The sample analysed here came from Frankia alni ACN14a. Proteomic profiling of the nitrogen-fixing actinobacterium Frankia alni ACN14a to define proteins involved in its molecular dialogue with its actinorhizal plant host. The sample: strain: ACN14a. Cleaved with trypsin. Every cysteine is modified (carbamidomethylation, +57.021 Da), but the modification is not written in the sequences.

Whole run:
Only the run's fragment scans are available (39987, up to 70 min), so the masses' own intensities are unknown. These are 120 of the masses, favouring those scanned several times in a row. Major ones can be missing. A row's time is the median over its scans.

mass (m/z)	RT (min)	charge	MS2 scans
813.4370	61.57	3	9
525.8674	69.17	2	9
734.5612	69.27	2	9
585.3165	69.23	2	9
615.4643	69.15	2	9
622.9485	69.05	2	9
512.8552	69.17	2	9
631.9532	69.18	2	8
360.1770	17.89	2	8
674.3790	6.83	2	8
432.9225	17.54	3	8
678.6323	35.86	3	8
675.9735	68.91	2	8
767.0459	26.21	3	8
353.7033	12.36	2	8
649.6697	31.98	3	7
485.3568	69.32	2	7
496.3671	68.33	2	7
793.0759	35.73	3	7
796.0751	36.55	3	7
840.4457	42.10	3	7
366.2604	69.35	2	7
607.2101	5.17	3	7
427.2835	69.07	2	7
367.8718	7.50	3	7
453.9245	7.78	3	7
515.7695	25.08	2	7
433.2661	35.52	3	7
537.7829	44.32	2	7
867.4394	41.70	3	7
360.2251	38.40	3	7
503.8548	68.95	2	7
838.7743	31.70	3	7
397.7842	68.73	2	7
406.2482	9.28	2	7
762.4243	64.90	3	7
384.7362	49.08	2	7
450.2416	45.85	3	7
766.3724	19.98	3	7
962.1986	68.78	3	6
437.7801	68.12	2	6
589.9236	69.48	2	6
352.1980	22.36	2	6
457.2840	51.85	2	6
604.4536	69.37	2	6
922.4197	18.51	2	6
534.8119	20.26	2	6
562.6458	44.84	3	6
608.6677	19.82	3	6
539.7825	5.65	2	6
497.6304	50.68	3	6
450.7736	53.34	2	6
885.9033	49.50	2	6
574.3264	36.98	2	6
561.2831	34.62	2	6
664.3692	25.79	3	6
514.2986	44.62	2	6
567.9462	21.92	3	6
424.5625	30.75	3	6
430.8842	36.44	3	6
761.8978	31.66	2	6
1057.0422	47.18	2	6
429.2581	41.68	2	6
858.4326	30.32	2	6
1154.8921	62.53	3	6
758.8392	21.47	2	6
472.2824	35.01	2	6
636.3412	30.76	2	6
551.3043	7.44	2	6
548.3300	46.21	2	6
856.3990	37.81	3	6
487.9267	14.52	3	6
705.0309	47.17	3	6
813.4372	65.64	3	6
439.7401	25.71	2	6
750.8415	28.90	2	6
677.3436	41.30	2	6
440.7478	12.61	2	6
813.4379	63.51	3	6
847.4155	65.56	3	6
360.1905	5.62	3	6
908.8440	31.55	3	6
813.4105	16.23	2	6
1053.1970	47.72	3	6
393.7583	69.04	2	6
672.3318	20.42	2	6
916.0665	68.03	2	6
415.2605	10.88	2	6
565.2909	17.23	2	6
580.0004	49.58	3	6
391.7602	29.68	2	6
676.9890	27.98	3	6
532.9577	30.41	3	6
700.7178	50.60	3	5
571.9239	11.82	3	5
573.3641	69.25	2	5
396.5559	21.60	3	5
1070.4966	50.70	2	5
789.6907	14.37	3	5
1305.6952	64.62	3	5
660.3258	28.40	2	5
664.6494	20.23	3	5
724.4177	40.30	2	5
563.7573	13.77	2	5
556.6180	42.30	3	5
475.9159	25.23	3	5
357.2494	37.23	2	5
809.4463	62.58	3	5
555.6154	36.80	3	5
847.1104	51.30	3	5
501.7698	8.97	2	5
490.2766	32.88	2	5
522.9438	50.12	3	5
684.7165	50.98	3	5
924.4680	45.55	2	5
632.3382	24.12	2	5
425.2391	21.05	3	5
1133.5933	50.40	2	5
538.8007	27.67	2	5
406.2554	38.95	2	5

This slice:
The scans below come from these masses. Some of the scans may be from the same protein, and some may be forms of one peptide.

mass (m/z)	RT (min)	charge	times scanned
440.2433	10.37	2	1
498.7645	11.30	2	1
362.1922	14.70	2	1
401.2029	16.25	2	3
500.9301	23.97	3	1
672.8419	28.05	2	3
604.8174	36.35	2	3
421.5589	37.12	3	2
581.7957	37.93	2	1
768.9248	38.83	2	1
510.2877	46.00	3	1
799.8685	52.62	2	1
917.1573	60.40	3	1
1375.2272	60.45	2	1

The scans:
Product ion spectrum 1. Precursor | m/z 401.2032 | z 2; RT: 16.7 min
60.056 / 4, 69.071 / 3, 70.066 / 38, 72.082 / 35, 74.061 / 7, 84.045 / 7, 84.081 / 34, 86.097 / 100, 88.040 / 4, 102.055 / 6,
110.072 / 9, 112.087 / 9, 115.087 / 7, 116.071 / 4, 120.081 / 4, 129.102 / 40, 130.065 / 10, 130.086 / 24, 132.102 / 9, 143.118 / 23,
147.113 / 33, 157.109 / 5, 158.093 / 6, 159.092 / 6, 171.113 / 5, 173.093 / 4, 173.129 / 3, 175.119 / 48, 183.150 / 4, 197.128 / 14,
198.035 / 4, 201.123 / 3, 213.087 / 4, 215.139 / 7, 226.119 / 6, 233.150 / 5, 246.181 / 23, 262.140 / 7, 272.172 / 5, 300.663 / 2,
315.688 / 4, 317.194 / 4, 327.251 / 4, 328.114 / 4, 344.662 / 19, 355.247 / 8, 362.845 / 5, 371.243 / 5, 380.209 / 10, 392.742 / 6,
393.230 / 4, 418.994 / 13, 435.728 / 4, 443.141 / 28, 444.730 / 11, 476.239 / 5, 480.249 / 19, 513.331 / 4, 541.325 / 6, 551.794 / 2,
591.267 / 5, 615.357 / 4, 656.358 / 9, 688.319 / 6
Fragment matches:
147.113,y(1)
246.181,y(2)
476.239,y(4)
591.267,y(5)
688.319,y(6)
344.662,y(6)²⁺
129.102,y(1)-H2O
130.086,y(1)-NH3
183.150,a(2)
328.114,int. PDD
443.141,int. PDDD
70.066,imm P
72.082,imm V
84.081,imm K-NH3
86.097,imm L/I
88.040,imm D
Peptide matches:
  IPDDDVK | 0.99

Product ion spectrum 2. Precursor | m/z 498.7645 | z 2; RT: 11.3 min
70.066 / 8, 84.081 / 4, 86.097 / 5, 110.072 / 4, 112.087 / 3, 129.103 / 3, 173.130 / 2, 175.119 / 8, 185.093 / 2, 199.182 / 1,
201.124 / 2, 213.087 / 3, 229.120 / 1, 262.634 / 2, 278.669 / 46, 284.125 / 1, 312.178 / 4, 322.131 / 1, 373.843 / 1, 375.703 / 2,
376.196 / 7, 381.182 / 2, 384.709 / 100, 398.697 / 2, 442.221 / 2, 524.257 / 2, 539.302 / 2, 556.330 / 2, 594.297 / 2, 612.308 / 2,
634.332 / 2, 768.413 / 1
Fragment matches:
175.119,y(1)
556.330,y(5)
278.669,y(5)²⁺
768.413,y(7)
384.709,y(7)²⁺
442.221,y(8)²⁺
229.120,b(2)
539.302,y(5)-NH3
375.703,y(7)-H2O²⁺
376.196,y(7)-NH3²⁺
201.124,a(2)
185.093,int. DP-CO
213.087,int. DP
284.125,int. PDA
594.297,int. PDAGPR
70.066,imm P
86.097,imm L/I
112.087,imm R-NH3
Peptide matches:
  LDPDAGPRR | 0.95

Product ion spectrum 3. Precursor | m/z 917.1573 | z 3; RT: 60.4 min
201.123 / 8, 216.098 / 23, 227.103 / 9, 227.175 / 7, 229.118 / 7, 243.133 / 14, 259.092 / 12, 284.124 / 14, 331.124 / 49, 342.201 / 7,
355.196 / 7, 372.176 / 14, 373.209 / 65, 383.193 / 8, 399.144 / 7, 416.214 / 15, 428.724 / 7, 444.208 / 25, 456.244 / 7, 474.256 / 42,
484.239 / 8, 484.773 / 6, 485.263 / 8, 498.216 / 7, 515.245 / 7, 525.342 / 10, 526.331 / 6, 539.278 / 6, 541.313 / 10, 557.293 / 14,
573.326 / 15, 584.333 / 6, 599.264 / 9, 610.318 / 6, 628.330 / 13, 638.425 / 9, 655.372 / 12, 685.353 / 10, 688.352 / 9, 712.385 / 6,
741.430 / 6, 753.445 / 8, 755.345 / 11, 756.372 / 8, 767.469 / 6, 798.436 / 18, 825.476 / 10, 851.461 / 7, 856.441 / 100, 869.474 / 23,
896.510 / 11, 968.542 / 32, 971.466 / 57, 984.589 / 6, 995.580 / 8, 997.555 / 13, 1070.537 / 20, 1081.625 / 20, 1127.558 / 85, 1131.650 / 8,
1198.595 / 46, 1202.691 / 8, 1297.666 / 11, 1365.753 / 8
Fragment matches:
373.209,y(3)
474.256,y(4)
573.326,y(5)
688.352,y(6)
856.441,y(8)
428.724,y(8)²⁺
971.466,y(9)
1070.537,y(10)
1127.558,y(11)
1198.595,y(12)
1297.666,y(13)
216.098,b(2)
331.124,b(3)
444.208,b(4)
557.293,b(5)
628.330,b(6)
685.353,b(7)
798.436,b(8)
869.474,b(9)
968.542,b(10)
1081.625,b(11)
355.196,y(3)-H2O
456.244,y(4)-H2O
229.118,y(4)-NH3²⁺
539.278,b(5)-H2O
610.318,b(6)-H2O
851.461,b(9)-H2O
416.214,a(4)
201.123,int. VT
227.103,int. PE
227.175,int. IL
243.133,int. LE
259.092,int. EE
284.124,int. DPA
342.201,int. DIL
372.176,int. LEE
383.193,int. VDPA
484.239,int. PADVT
485.263,int. ILEE
Peptide matches:
  SQDILAGLAVILEEVAGVDPADVTPEK | 0.99

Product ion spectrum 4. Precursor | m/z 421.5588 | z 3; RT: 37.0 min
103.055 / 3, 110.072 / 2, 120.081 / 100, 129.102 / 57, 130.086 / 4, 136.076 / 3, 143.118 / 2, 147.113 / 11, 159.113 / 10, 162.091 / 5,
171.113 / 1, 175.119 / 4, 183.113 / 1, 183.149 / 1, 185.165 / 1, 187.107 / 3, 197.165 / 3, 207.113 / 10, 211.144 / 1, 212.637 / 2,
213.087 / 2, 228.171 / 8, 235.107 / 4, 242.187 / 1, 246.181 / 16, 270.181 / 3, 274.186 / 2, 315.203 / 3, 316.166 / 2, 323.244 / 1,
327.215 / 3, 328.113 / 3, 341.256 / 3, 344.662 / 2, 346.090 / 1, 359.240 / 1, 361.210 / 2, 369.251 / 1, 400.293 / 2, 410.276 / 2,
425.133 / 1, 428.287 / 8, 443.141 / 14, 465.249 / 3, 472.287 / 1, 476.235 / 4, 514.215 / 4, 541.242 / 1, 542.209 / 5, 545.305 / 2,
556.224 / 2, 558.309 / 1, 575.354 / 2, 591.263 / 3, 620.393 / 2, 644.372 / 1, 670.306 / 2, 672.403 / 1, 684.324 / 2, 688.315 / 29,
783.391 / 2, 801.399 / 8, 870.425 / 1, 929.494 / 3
Against scan 1, this peptide measures about 461.26 Da heavier. Shared peaks include scan 1's y(1), y(2), y(4), y(5), y(6) and y(6)²⁺.
Fragment matches:
147.113,y(1)
246.181,y(2)
361.210,y(3)
476.235,y(4)
591.263,y(5)
688.315,y(6)
344.662,y(6)²⁺
801.399,y(7)
929.494,y(8)
465.249,y(8)²⁺
235.107,b(2)
575.354,b(5)
672.403,b(6)
129.102,y(1)-H2O
130.086,y(1)-NH3
228.171,y(2)-H2O
670.306,y(6)-H2O
783.391,y(7)-H2O
316.166,b(3)-H2O
207.113,a(2)
159.113,int. SV-CO
183.149,int. IP-CO
187.107,int. SV
211.144,int. IP
213.087,int. PD
242.187,int. KI
315.203,int. SVK
328.113,int. PDD
341.256,int. VKI
346.090,int. DDD
428.287,int. SVKI
443.141,int. PDDD
542.209,int. PDDDV
120.081,imm F
Peptide matches:
  FSVKIPDDDVK | 0.99

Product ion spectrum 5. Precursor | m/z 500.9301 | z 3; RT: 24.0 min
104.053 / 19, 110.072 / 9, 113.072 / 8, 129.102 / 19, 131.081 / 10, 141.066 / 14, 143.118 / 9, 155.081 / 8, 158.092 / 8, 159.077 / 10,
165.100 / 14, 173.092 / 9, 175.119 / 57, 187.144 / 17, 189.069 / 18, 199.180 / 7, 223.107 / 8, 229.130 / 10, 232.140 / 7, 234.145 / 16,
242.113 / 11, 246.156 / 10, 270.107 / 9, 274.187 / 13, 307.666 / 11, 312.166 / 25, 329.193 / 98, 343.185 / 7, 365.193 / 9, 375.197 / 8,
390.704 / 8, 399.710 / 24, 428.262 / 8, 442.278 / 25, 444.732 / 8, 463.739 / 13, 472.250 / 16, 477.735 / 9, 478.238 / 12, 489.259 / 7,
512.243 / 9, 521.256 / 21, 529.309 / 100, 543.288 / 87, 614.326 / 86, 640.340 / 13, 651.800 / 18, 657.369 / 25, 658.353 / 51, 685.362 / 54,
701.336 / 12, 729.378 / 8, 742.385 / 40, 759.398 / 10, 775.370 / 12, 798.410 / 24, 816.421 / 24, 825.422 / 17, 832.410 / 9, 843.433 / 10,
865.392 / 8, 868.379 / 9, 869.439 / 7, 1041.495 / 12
Fragment matches:
175.119,y(1)
232.140,y(2)
329.193,y(3)
165.100,y(3)²⁺
442.278,y(4)
529.309,y(5)
658.353,y(6)
759.398,y(7)
816.421,y(8)
428.262,b(4)
543.288,b(5)
614.326,b(6)
307.666,b(6)²⁺
685.362,b(7)
343.185,b(7)²⁺
742.385,b(8)
843.433,b(9)
158.092,y(1)-NH3
312.166,y(3)-NH3
640.340,y(6)-H2O
798.410,y(8)-H2O
399.710,y(8)-H2O²⁺
825.422,b(9)-H2O
477.735,b(10)-H2O²⁺
1041.495,b(11)-H2O
521.256,b(11)-H2O²⁺
657.369,a(7)
131.081,int. GT-CO
141.066,int. GT-H2O
155.081,int. PG
159.077,int. GT
Peptide matches:
  RTVADAAGTESLPGR | 0.99

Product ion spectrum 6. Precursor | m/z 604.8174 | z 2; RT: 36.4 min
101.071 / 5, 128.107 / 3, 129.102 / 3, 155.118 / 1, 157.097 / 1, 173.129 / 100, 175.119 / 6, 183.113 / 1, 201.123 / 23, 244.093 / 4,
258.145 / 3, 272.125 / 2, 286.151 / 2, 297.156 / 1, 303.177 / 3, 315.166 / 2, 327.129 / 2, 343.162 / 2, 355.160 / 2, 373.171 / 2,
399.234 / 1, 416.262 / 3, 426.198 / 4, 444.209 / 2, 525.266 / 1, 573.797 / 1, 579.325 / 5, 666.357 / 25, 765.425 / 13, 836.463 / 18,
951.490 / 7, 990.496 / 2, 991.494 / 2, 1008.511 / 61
Fragment matches:
175.119,y(1)
303.177,y(2)
416.262,y(3)
579.325,y(4)
666.357,y(5)
765.425,y(6)
836.463,y(7)
951.490,y(8)
1008.511,y(9)
201.123,b(2)
258.145,b(3)
373.171,b(4)
444.209,b(5)
286.151,y(2)-NH3
399.234,y(3)-NH3
990.496,y(9)-H2O
183.113,b(2)-H2O
355.160,b(4)-H2O
426.198,b(5)-H2O
525.266,b(6)-H2O
173.129,a(2)
129.102,int. VG-CO
157.097,int. VG
244.093,int. GDA
272.125,int. VGD
343.162,int. VGDA
101.071,imm Q
991.494,y(9)-H2O isotope
Peptide matches:
  TVGDAVSYIQR | 0.99

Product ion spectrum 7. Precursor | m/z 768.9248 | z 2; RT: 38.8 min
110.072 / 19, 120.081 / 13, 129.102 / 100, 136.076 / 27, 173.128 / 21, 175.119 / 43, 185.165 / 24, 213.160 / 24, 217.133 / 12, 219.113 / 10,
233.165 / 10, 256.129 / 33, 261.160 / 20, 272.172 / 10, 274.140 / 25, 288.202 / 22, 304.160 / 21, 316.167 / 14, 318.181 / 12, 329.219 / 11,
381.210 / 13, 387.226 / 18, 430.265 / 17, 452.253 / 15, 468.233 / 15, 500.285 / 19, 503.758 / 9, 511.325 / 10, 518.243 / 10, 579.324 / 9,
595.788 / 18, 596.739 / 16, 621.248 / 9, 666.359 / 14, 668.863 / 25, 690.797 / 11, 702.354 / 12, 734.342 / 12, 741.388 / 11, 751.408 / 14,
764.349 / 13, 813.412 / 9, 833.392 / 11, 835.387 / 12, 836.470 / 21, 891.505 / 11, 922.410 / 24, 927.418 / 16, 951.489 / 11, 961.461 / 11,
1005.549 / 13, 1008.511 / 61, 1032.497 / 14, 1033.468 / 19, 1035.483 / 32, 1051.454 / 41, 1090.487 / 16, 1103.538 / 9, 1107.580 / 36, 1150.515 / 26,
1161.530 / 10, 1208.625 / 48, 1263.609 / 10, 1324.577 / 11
Compared with scan 6, this peptide measures about 328.21 Da heavier. Recurring here: that scan's y(1), y(4), y(5), y(7), y(8) and y(9).
Fragment matches:
175.119,y(1)
579.324,y(4)
666.359,y(5)
836.470,y(7)
951.489,y(8)
1008.511,y(9)
1107.580,y(10)
1208.625,y(11)
668.863,y(12)²⁺
329.219,b(3)
430.265,b(4)
511.325,b(5)-H2O
173.128,a(2)
136.076,imm Y
Peptide matches:
  SLKTVGDAVSYIQR | 0.99
Another precursor seems to contribute: LVYAYYTSATDNR/2 at m/z 768.87, with b(2) 213.160, y(7) 764.349, y(8) 927.418, b(8) 961.461, b(9) 1032.497, y(9) 1090.487, y(11) 1324.577

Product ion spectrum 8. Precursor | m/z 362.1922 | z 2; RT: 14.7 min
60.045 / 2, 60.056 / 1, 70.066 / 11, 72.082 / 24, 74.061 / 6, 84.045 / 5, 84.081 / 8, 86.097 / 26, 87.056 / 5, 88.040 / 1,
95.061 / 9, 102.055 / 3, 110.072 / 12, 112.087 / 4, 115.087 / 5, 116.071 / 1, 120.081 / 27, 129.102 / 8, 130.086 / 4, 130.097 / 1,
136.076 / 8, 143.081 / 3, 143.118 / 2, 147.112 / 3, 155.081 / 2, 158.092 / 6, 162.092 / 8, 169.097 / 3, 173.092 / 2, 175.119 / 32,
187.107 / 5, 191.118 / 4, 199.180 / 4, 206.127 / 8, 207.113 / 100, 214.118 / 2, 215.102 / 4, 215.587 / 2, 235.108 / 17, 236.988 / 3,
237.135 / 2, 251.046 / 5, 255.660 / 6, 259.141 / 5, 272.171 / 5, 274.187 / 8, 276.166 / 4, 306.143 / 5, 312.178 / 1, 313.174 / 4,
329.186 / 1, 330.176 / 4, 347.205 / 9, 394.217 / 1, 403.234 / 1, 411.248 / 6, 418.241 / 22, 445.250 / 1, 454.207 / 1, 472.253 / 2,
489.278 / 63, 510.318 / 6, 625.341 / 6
Fragment matches:
175.119,y(1)
276.166,y(2)
347.205,y(3)
418.241,y(4)
489.278,y(5)
235.108,b(2)
306.143,b(3)
158.092,y(1)-NH3
259.141,y(2)-NH3
330.176,y(3)-NH3
472.253,y(5)-NH3
60.045,a(1)
207.113,a(2)
115.087,int. AA-CO
143.081,int. AA
155.081,int. AT-H2O
173.092,int. AT
214.118,int. AAA
74.061,imm T
112.087,imm R-NH3
120.081,imm F
Peptide matches:
  SFAAATR | 0.99

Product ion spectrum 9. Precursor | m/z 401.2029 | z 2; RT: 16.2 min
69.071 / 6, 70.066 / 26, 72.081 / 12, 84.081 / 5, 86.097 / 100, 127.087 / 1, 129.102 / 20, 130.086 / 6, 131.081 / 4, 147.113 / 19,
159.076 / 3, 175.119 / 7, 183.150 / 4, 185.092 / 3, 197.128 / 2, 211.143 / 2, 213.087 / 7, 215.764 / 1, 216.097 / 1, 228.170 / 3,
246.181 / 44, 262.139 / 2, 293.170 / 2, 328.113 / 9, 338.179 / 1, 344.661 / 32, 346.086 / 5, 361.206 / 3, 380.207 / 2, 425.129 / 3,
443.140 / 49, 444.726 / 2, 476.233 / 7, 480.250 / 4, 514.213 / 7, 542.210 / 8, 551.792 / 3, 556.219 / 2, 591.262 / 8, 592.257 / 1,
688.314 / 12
The same precursor as scan 1 and at about the same time. The peaks in common include that scan's y(1), y(2), y(4), y(5), y(6) and y(6)²⁺.
Fragment matches:
147.113,y(1)
246.181,y(2)
361.206,y(3)
476.233,y(4)
591.262,y(5)
688.314,y(6)
344.661,y(6)²⁺
211.143,b(2)
556.219,b(5)
129.102,y(1)-H2O
130.086,y(1)-NH3
228.170,y(2)-H2O
183.150,a(2)
185.092,int. PD-CO
213.087,int. PD
328.113,int. PDD
346.086,int. DDD
443.140,int. PDDD
542.210,int. PDDDV
70.066,imm P
72.081,imm V
84.081,imm K-NH3
86.097,imm L/I
Peptide matches:
  IPDDDVK | 0.99

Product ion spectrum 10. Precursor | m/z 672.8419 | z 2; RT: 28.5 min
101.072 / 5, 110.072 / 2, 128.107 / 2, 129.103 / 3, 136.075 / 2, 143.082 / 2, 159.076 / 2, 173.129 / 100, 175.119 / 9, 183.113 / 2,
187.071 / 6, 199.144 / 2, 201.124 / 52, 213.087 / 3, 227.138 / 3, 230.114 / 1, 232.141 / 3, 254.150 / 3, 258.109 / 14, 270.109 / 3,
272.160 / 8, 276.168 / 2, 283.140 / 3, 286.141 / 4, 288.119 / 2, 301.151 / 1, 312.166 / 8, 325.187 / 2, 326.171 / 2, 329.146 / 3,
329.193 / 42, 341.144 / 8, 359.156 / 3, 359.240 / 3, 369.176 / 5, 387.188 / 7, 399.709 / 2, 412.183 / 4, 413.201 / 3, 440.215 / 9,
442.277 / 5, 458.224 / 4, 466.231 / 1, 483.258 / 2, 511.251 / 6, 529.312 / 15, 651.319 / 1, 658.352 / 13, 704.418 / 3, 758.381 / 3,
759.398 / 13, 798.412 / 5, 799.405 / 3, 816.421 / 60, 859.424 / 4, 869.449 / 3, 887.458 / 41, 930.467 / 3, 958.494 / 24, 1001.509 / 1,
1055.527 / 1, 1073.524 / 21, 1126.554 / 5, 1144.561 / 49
Compared with scan 5, the neutral mass is about 156.10 Da lighter. The peaks in common include that scan's y(1), y(2), y(3), y(4), y(5), y(6), y(7) and y(8). Moved by the same mass: that scan's b(4) to 272.160 (b(3) here), b(5) to 387.188 (b(4) here), b(6) to 458.224 (b(5) here).
Fragment matches:
175.119,y(1)
232.141,y(2)
329.193,y(3)
442.277,y(4)
529.312,y(5)
658.352,y(6)
759.398,y(7)
816.421,y(8)
887.458,y(9)
958.494,y(10)
1073.524,y(11)
1144.561,y(12)
201.124,b(2)
272.160,b(3)
387.188,b(4)
458.224,b(5)
312.166,y(3)-NH3
798.412,y(8)-H2O
399.709,y(8)-H2O²⁺
869.449,y(9)-H2O
1126.554,y(12)-H2O
183.113,b(2)-H2O
254.150,b(3)-H2O
369.176,b(4)-H2O
440.215,b(5)-H2O
511.251,b(6)-H2O
173.129,a(2)
143.082,int. AA
159.076,int. GT
187.071,int. AD
230.114,int. AGT
258.109,int. ADA
270.109,int. GTE-H2O
286.141,int. VAD
288.119,int. GTE
301.151,int. AAGT
329.146,int. ADAA
359.156,int. AGTE
Peptide matches:
  TVADAAGTESLPGR | 0.99

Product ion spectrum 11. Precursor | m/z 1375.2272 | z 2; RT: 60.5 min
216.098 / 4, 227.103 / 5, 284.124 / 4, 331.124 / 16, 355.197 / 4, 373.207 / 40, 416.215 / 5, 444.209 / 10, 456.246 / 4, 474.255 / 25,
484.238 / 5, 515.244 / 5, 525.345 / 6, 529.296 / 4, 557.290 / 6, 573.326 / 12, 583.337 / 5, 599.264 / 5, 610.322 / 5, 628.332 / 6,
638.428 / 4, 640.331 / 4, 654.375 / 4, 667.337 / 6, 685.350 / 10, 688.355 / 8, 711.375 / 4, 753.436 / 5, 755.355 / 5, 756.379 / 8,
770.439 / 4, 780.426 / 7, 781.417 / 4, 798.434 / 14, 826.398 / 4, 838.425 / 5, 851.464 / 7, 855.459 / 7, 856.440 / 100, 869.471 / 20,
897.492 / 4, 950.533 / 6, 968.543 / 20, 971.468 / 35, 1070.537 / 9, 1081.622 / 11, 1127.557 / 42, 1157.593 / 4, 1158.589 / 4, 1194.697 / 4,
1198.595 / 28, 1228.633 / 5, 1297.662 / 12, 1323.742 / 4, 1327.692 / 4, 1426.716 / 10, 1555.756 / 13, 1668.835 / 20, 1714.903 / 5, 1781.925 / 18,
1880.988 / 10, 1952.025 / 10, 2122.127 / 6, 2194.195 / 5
Same neutral mass as scan 3, at another charge and at about the same time. The peaks in common include that scan's y(5), y(6), y(8), y(9), y(10), y(11), y(12) and y(13).
Fragment matches:
373.207,y(3)
474.255,y(4)
573.326,y(5)
688.355,y(6)
856.440,y(8)
971.468,y(9)
1070.537,y(10)
1127.557,y(11)
1198.595,y(12)
1297.662,y(13)
1426.716,y(14)
1555.756,y(15)
1668.835,y(16)
1781.925,y(17)
1880.988,y(18)
1952.025,y(19)
2122.127,y(21)
216.098,b(2)
331.124,b(3)
444.209,b(4)
557.290,b(5)
628.332,b(6)
685.350,b(7)
798.434,b(8)
869.471,b(9)
968.543,b(10)
1081.622,b(11)
1194.697,b(12)
1323.742,b(13)
355.197,y(3)-H2O
456.246,y(4)-H2O
838.425,y(8)-H2O
640.331,y(13)-H2O²⁺
826.398,y(16)-NH3²⁺
610.322,b(6)-H2O
667.337,b(7)-H2O
780.426,b(8)-H2O
781.417,b(8)-NH3
851.464,b(9)-H2O
950.533,b(10)-H2O
416.215,a(4)
529.296,a(5)
770.439,a(8)
227.103,int. PE
284.124,int. DPA
484.238,int. PADVT
Peptide matches:
  SQDILAGLAVILEEVAGVDPADVTPEK | 0.99

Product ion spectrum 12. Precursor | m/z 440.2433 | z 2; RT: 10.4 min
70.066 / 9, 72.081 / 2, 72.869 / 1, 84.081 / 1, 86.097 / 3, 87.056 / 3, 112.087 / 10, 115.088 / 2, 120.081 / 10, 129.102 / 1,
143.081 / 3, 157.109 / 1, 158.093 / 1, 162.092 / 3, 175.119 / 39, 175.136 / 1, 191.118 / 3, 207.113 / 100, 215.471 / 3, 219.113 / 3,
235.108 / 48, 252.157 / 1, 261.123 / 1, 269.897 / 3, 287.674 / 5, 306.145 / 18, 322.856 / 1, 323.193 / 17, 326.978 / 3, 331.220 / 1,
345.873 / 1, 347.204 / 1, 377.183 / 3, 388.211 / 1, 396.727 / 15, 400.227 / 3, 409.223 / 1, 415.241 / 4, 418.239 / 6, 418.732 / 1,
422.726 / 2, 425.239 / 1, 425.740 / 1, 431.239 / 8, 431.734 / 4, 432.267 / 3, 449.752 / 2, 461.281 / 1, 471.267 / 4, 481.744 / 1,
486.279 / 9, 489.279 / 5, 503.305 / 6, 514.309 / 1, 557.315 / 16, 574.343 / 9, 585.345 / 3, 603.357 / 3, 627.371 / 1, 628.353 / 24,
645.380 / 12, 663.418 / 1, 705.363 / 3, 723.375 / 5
Compared with scan 8, the neutral mass is about 156.10 Da heavier. The peaks in common include that scan's b(2), b(3) and y(1). Shifted by that mass: scan 8's y(2) to 432.267 (y(3) here), y(3) to 503.305 (y(4) here), y(4) to 574.343 (y(5) here), y(5) to 645.380 (y(6) here).
Fragment matches:
175.119,y(1)
331.220,y(2)
432.267,y(3)
503.305,y(4)
252.157,y(4)²⁺
574.343,y(5)
287.674,y(5)²⁺
645.380,y(6)
323.193,y(6)²⁺
396.727,y(7)²⁺
235.108,b(2)
306.145,b(3)
377.183,b(4)
705.363,b(7)
157.109,y(1)-H2O
158.093,y(1)-NH3
415.241,y(3)-NH3
486.279,y(4)-NH3
557.315,y(5)-NH3
627.371,y(6)-H2O
628.353,y(6)-NH3
388.211,y(7)-NH3²⁺
207.113,a(2)
431.239,precursor-H2O²⁺
431.734,precursor-NH3²⁺
115.088,int. AA-CO
143.081,int. AA
191.118,int. FA-CO
219.113,int. FA
400.227,int. AATR
112.087,imm R-NH3
120.081,imm F
Peptide matches:
  SFAAATRR | 0.99

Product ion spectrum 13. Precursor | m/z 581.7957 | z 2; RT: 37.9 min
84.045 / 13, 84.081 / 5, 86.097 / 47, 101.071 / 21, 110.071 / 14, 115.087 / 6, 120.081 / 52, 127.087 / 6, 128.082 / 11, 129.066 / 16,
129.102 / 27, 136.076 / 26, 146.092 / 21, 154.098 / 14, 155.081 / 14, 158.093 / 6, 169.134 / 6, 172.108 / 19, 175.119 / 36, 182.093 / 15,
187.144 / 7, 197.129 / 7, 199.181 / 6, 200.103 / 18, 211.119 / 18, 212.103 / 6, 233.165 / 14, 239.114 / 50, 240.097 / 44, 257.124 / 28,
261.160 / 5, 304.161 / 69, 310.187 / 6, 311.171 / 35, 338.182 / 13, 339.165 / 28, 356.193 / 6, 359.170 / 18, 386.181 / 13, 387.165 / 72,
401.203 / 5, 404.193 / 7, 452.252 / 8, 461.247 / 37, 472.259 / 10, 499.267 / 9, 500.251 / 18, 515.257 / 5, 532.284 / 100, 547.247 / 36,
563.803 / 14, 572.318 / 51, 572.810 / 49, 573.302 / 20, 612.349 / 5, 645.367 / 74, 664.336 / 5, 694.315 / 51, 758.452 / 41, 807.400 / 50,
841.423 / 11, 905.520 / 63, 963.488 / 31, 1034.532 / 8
Fragment matches:
175.119,y(1)
304.161,y(2)
547.247,y(5)
694.315,y(6)
807.400,y(7)
963.488,y(9)
1034.532,y(10)
200.103,b(2)
257.124,b(3)
356.193,b(4)
158.093,y(1)-NH3
182.093,b(2)-H2O
239.114,b(3)-H2O
240.097,b(3)-NH3
338.182,b(4)-H2O
339.165,b(4)-NH3
452.252,b(5)-NH3
841.423,b(9)-H2O
101.071,a(1)
172.108,a(2)
129.066,int. AG
233.165,int. LF-CO
261.160,int. LF
84.045,imm E-H2O
86.097,imm L/I
120.081,imm F
Peptide matches:
  QAGVLFGADER | 0.99

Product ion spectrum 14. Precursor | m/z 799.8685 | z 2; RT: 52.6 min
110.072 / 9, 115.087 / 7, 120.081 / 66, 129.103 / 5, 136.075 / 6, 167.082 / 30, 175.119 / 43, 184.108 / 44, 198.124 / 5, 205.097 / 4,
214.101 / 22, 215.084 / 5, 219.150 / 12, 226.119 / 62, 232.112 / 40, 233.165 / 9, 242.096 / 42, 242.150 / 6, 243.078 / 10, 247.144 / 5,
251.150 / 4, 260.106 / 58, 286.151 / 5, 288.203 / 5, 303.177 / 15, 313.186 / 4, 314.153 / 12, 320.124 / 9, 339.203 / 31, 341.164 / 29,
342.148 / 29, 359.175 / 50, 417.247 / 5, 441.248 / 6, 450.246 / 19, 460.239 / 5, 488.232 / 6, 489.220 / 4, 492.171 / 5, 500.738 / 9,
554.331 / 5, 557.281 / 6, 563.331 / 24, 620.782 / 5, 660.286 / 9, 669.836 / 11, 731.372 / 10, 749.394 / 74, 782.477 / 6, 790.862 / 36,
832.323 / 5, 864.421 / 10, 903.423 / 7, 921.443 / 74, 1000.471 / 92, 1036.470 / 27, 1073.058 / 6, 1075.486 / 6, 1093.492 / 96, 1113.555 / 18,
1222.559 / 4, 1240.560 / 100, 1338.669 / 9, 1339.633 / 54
Fragment matches:
175.119,y(1)
303.177,y(2)
450.246,y(3)
563.331,y(4)
749.394,y(6)
864.421,y(7)
921.443,y(8)
1036.470,y(9)
1093.492,y(10)
1240.560,y(11)
620.782,y(11)²⁺
1339.633,y(12)
260.106,b(2)
359.175,b(3)
286.151,y(2)-NH3
1075.486,y(10)-H2O
1222.559,y(11)-H2O
242.096,b(2)-H2O
243.078,b(2)-NH3
341.164,b(3)-H2O
342.148,b(3)-NH3
488.232,b(4)-H2O
489.220,b(4)-NH3
660.286,b(6)-H2O
832.323,b(8)-H2O
232.112,a(2)
790.862,precursor-H2O²⁺
205.097,int. FG
219.150,int. VF-CO
247.144,int. VF
320.124,int. FGD
120.081,imm F
Peptide matches:
  QMVFGDGDGELFQR | 0.99

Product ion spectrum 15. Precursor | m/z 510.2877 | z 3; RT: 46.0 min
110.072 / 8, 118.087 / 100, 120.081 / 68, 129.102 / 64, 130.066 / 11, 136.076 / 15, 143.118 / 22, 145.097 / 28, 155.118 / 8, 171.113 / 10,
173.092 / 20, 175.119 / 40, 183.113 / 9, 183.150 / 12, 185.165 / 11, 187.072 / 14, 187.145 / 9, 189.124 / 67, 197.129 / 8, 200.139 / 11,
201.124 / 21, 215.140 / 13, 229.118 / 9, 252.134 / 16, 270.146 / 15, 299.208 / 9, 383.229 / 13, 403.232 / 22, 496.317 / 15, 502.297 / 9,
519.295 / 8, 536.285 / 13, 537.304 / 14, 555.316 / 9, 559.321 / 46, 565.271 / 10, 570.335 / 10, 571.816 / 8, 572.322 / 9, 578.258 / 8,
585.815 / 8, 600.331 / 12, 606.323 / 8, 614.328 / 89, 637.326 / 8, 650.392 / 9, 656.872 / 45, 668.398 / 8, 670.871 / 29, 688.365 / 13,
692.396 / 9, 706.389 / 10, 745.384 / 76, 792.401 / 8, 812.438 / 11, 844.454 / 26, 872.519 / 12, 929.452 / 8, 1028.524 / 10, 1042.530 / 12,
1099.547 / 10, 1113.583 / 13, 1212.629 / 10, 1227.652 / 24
Fragment matches:
118.087,y(1)
189.124,y(2)
200.139,b(2)
299.208,b(3)
600.331,b(6)
536.285,b(9)²⁺
585.815,b(10)²⁺
1227.652,b(11)
614.328,b(11)²⁺
670.871,b(12)²⁺
706.389,b(13)²⁺
171.113,y(2)-H2O
1212.629,y(11)-H2O
183.113,b(2)-NH3
383.229,b(4)-NH3
Peptide matches:
  KAVTEAWREVGIAV | 0.99

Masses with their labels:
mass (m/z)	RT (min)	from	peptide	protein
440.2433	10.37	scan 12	SFAAATRR	Neutral metalloproteinase (Q0RGY3)
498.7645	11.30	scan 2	LDPDAGPRR	Neutral metalloproteinase (Q0RGY3)
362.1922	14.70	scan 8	SFAAATR	Neutral metalloproteinase (Q0RGY3)
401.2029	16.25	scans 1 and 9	IPDDDVK	acpP
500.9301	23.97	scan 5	RTVADAAGTESLPGR	Neutral metalloproteinase (Q0RGY3)
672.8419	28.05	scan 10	TVADAAGTESLPGR	Neutral metalloproteinase (Q0RGY3)
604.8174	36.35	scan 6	TVGDAVSYIQR	acpP
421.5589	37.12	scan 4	FSVKIPDDDVK	acpP
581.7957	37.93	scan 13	QAGVLFGADER	Neutral metalloproteinase (Q0RGY3)
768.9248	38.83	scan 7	SLKTVGDAVSYIQR	acpP
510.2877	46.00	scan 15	KAVTEAWREVGIAV	Neutral metalloproteinase (Q0RGY3)
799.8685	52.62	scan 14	QMVFGDGDGELFQR	Neutral metalloproteinase (Q0RGY3)
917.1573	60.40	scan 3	SQDILAGLAVILEEVAGVDPADVTPEK	acpP
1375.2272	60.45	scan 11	SQDILAGLAVILEEVAGVDPADVTPEK	acpP

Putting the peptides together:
- Scans 1, 3, 4, 6, 7, 9 and 11: 5 peptides of Acyl carrier protein (acpP, Q0RE12). These scans cover residues 2-28 and 52-76 of its 81 residues.
- Scans 2, 5, 8, 10, 12, 13, 14 and 15: 8 peptides of Neutral metalloproteinase (FRAAL4610, Q0RGY3). These scans cover residues 79-101, 165-178 and 336-368 of its 368 residues.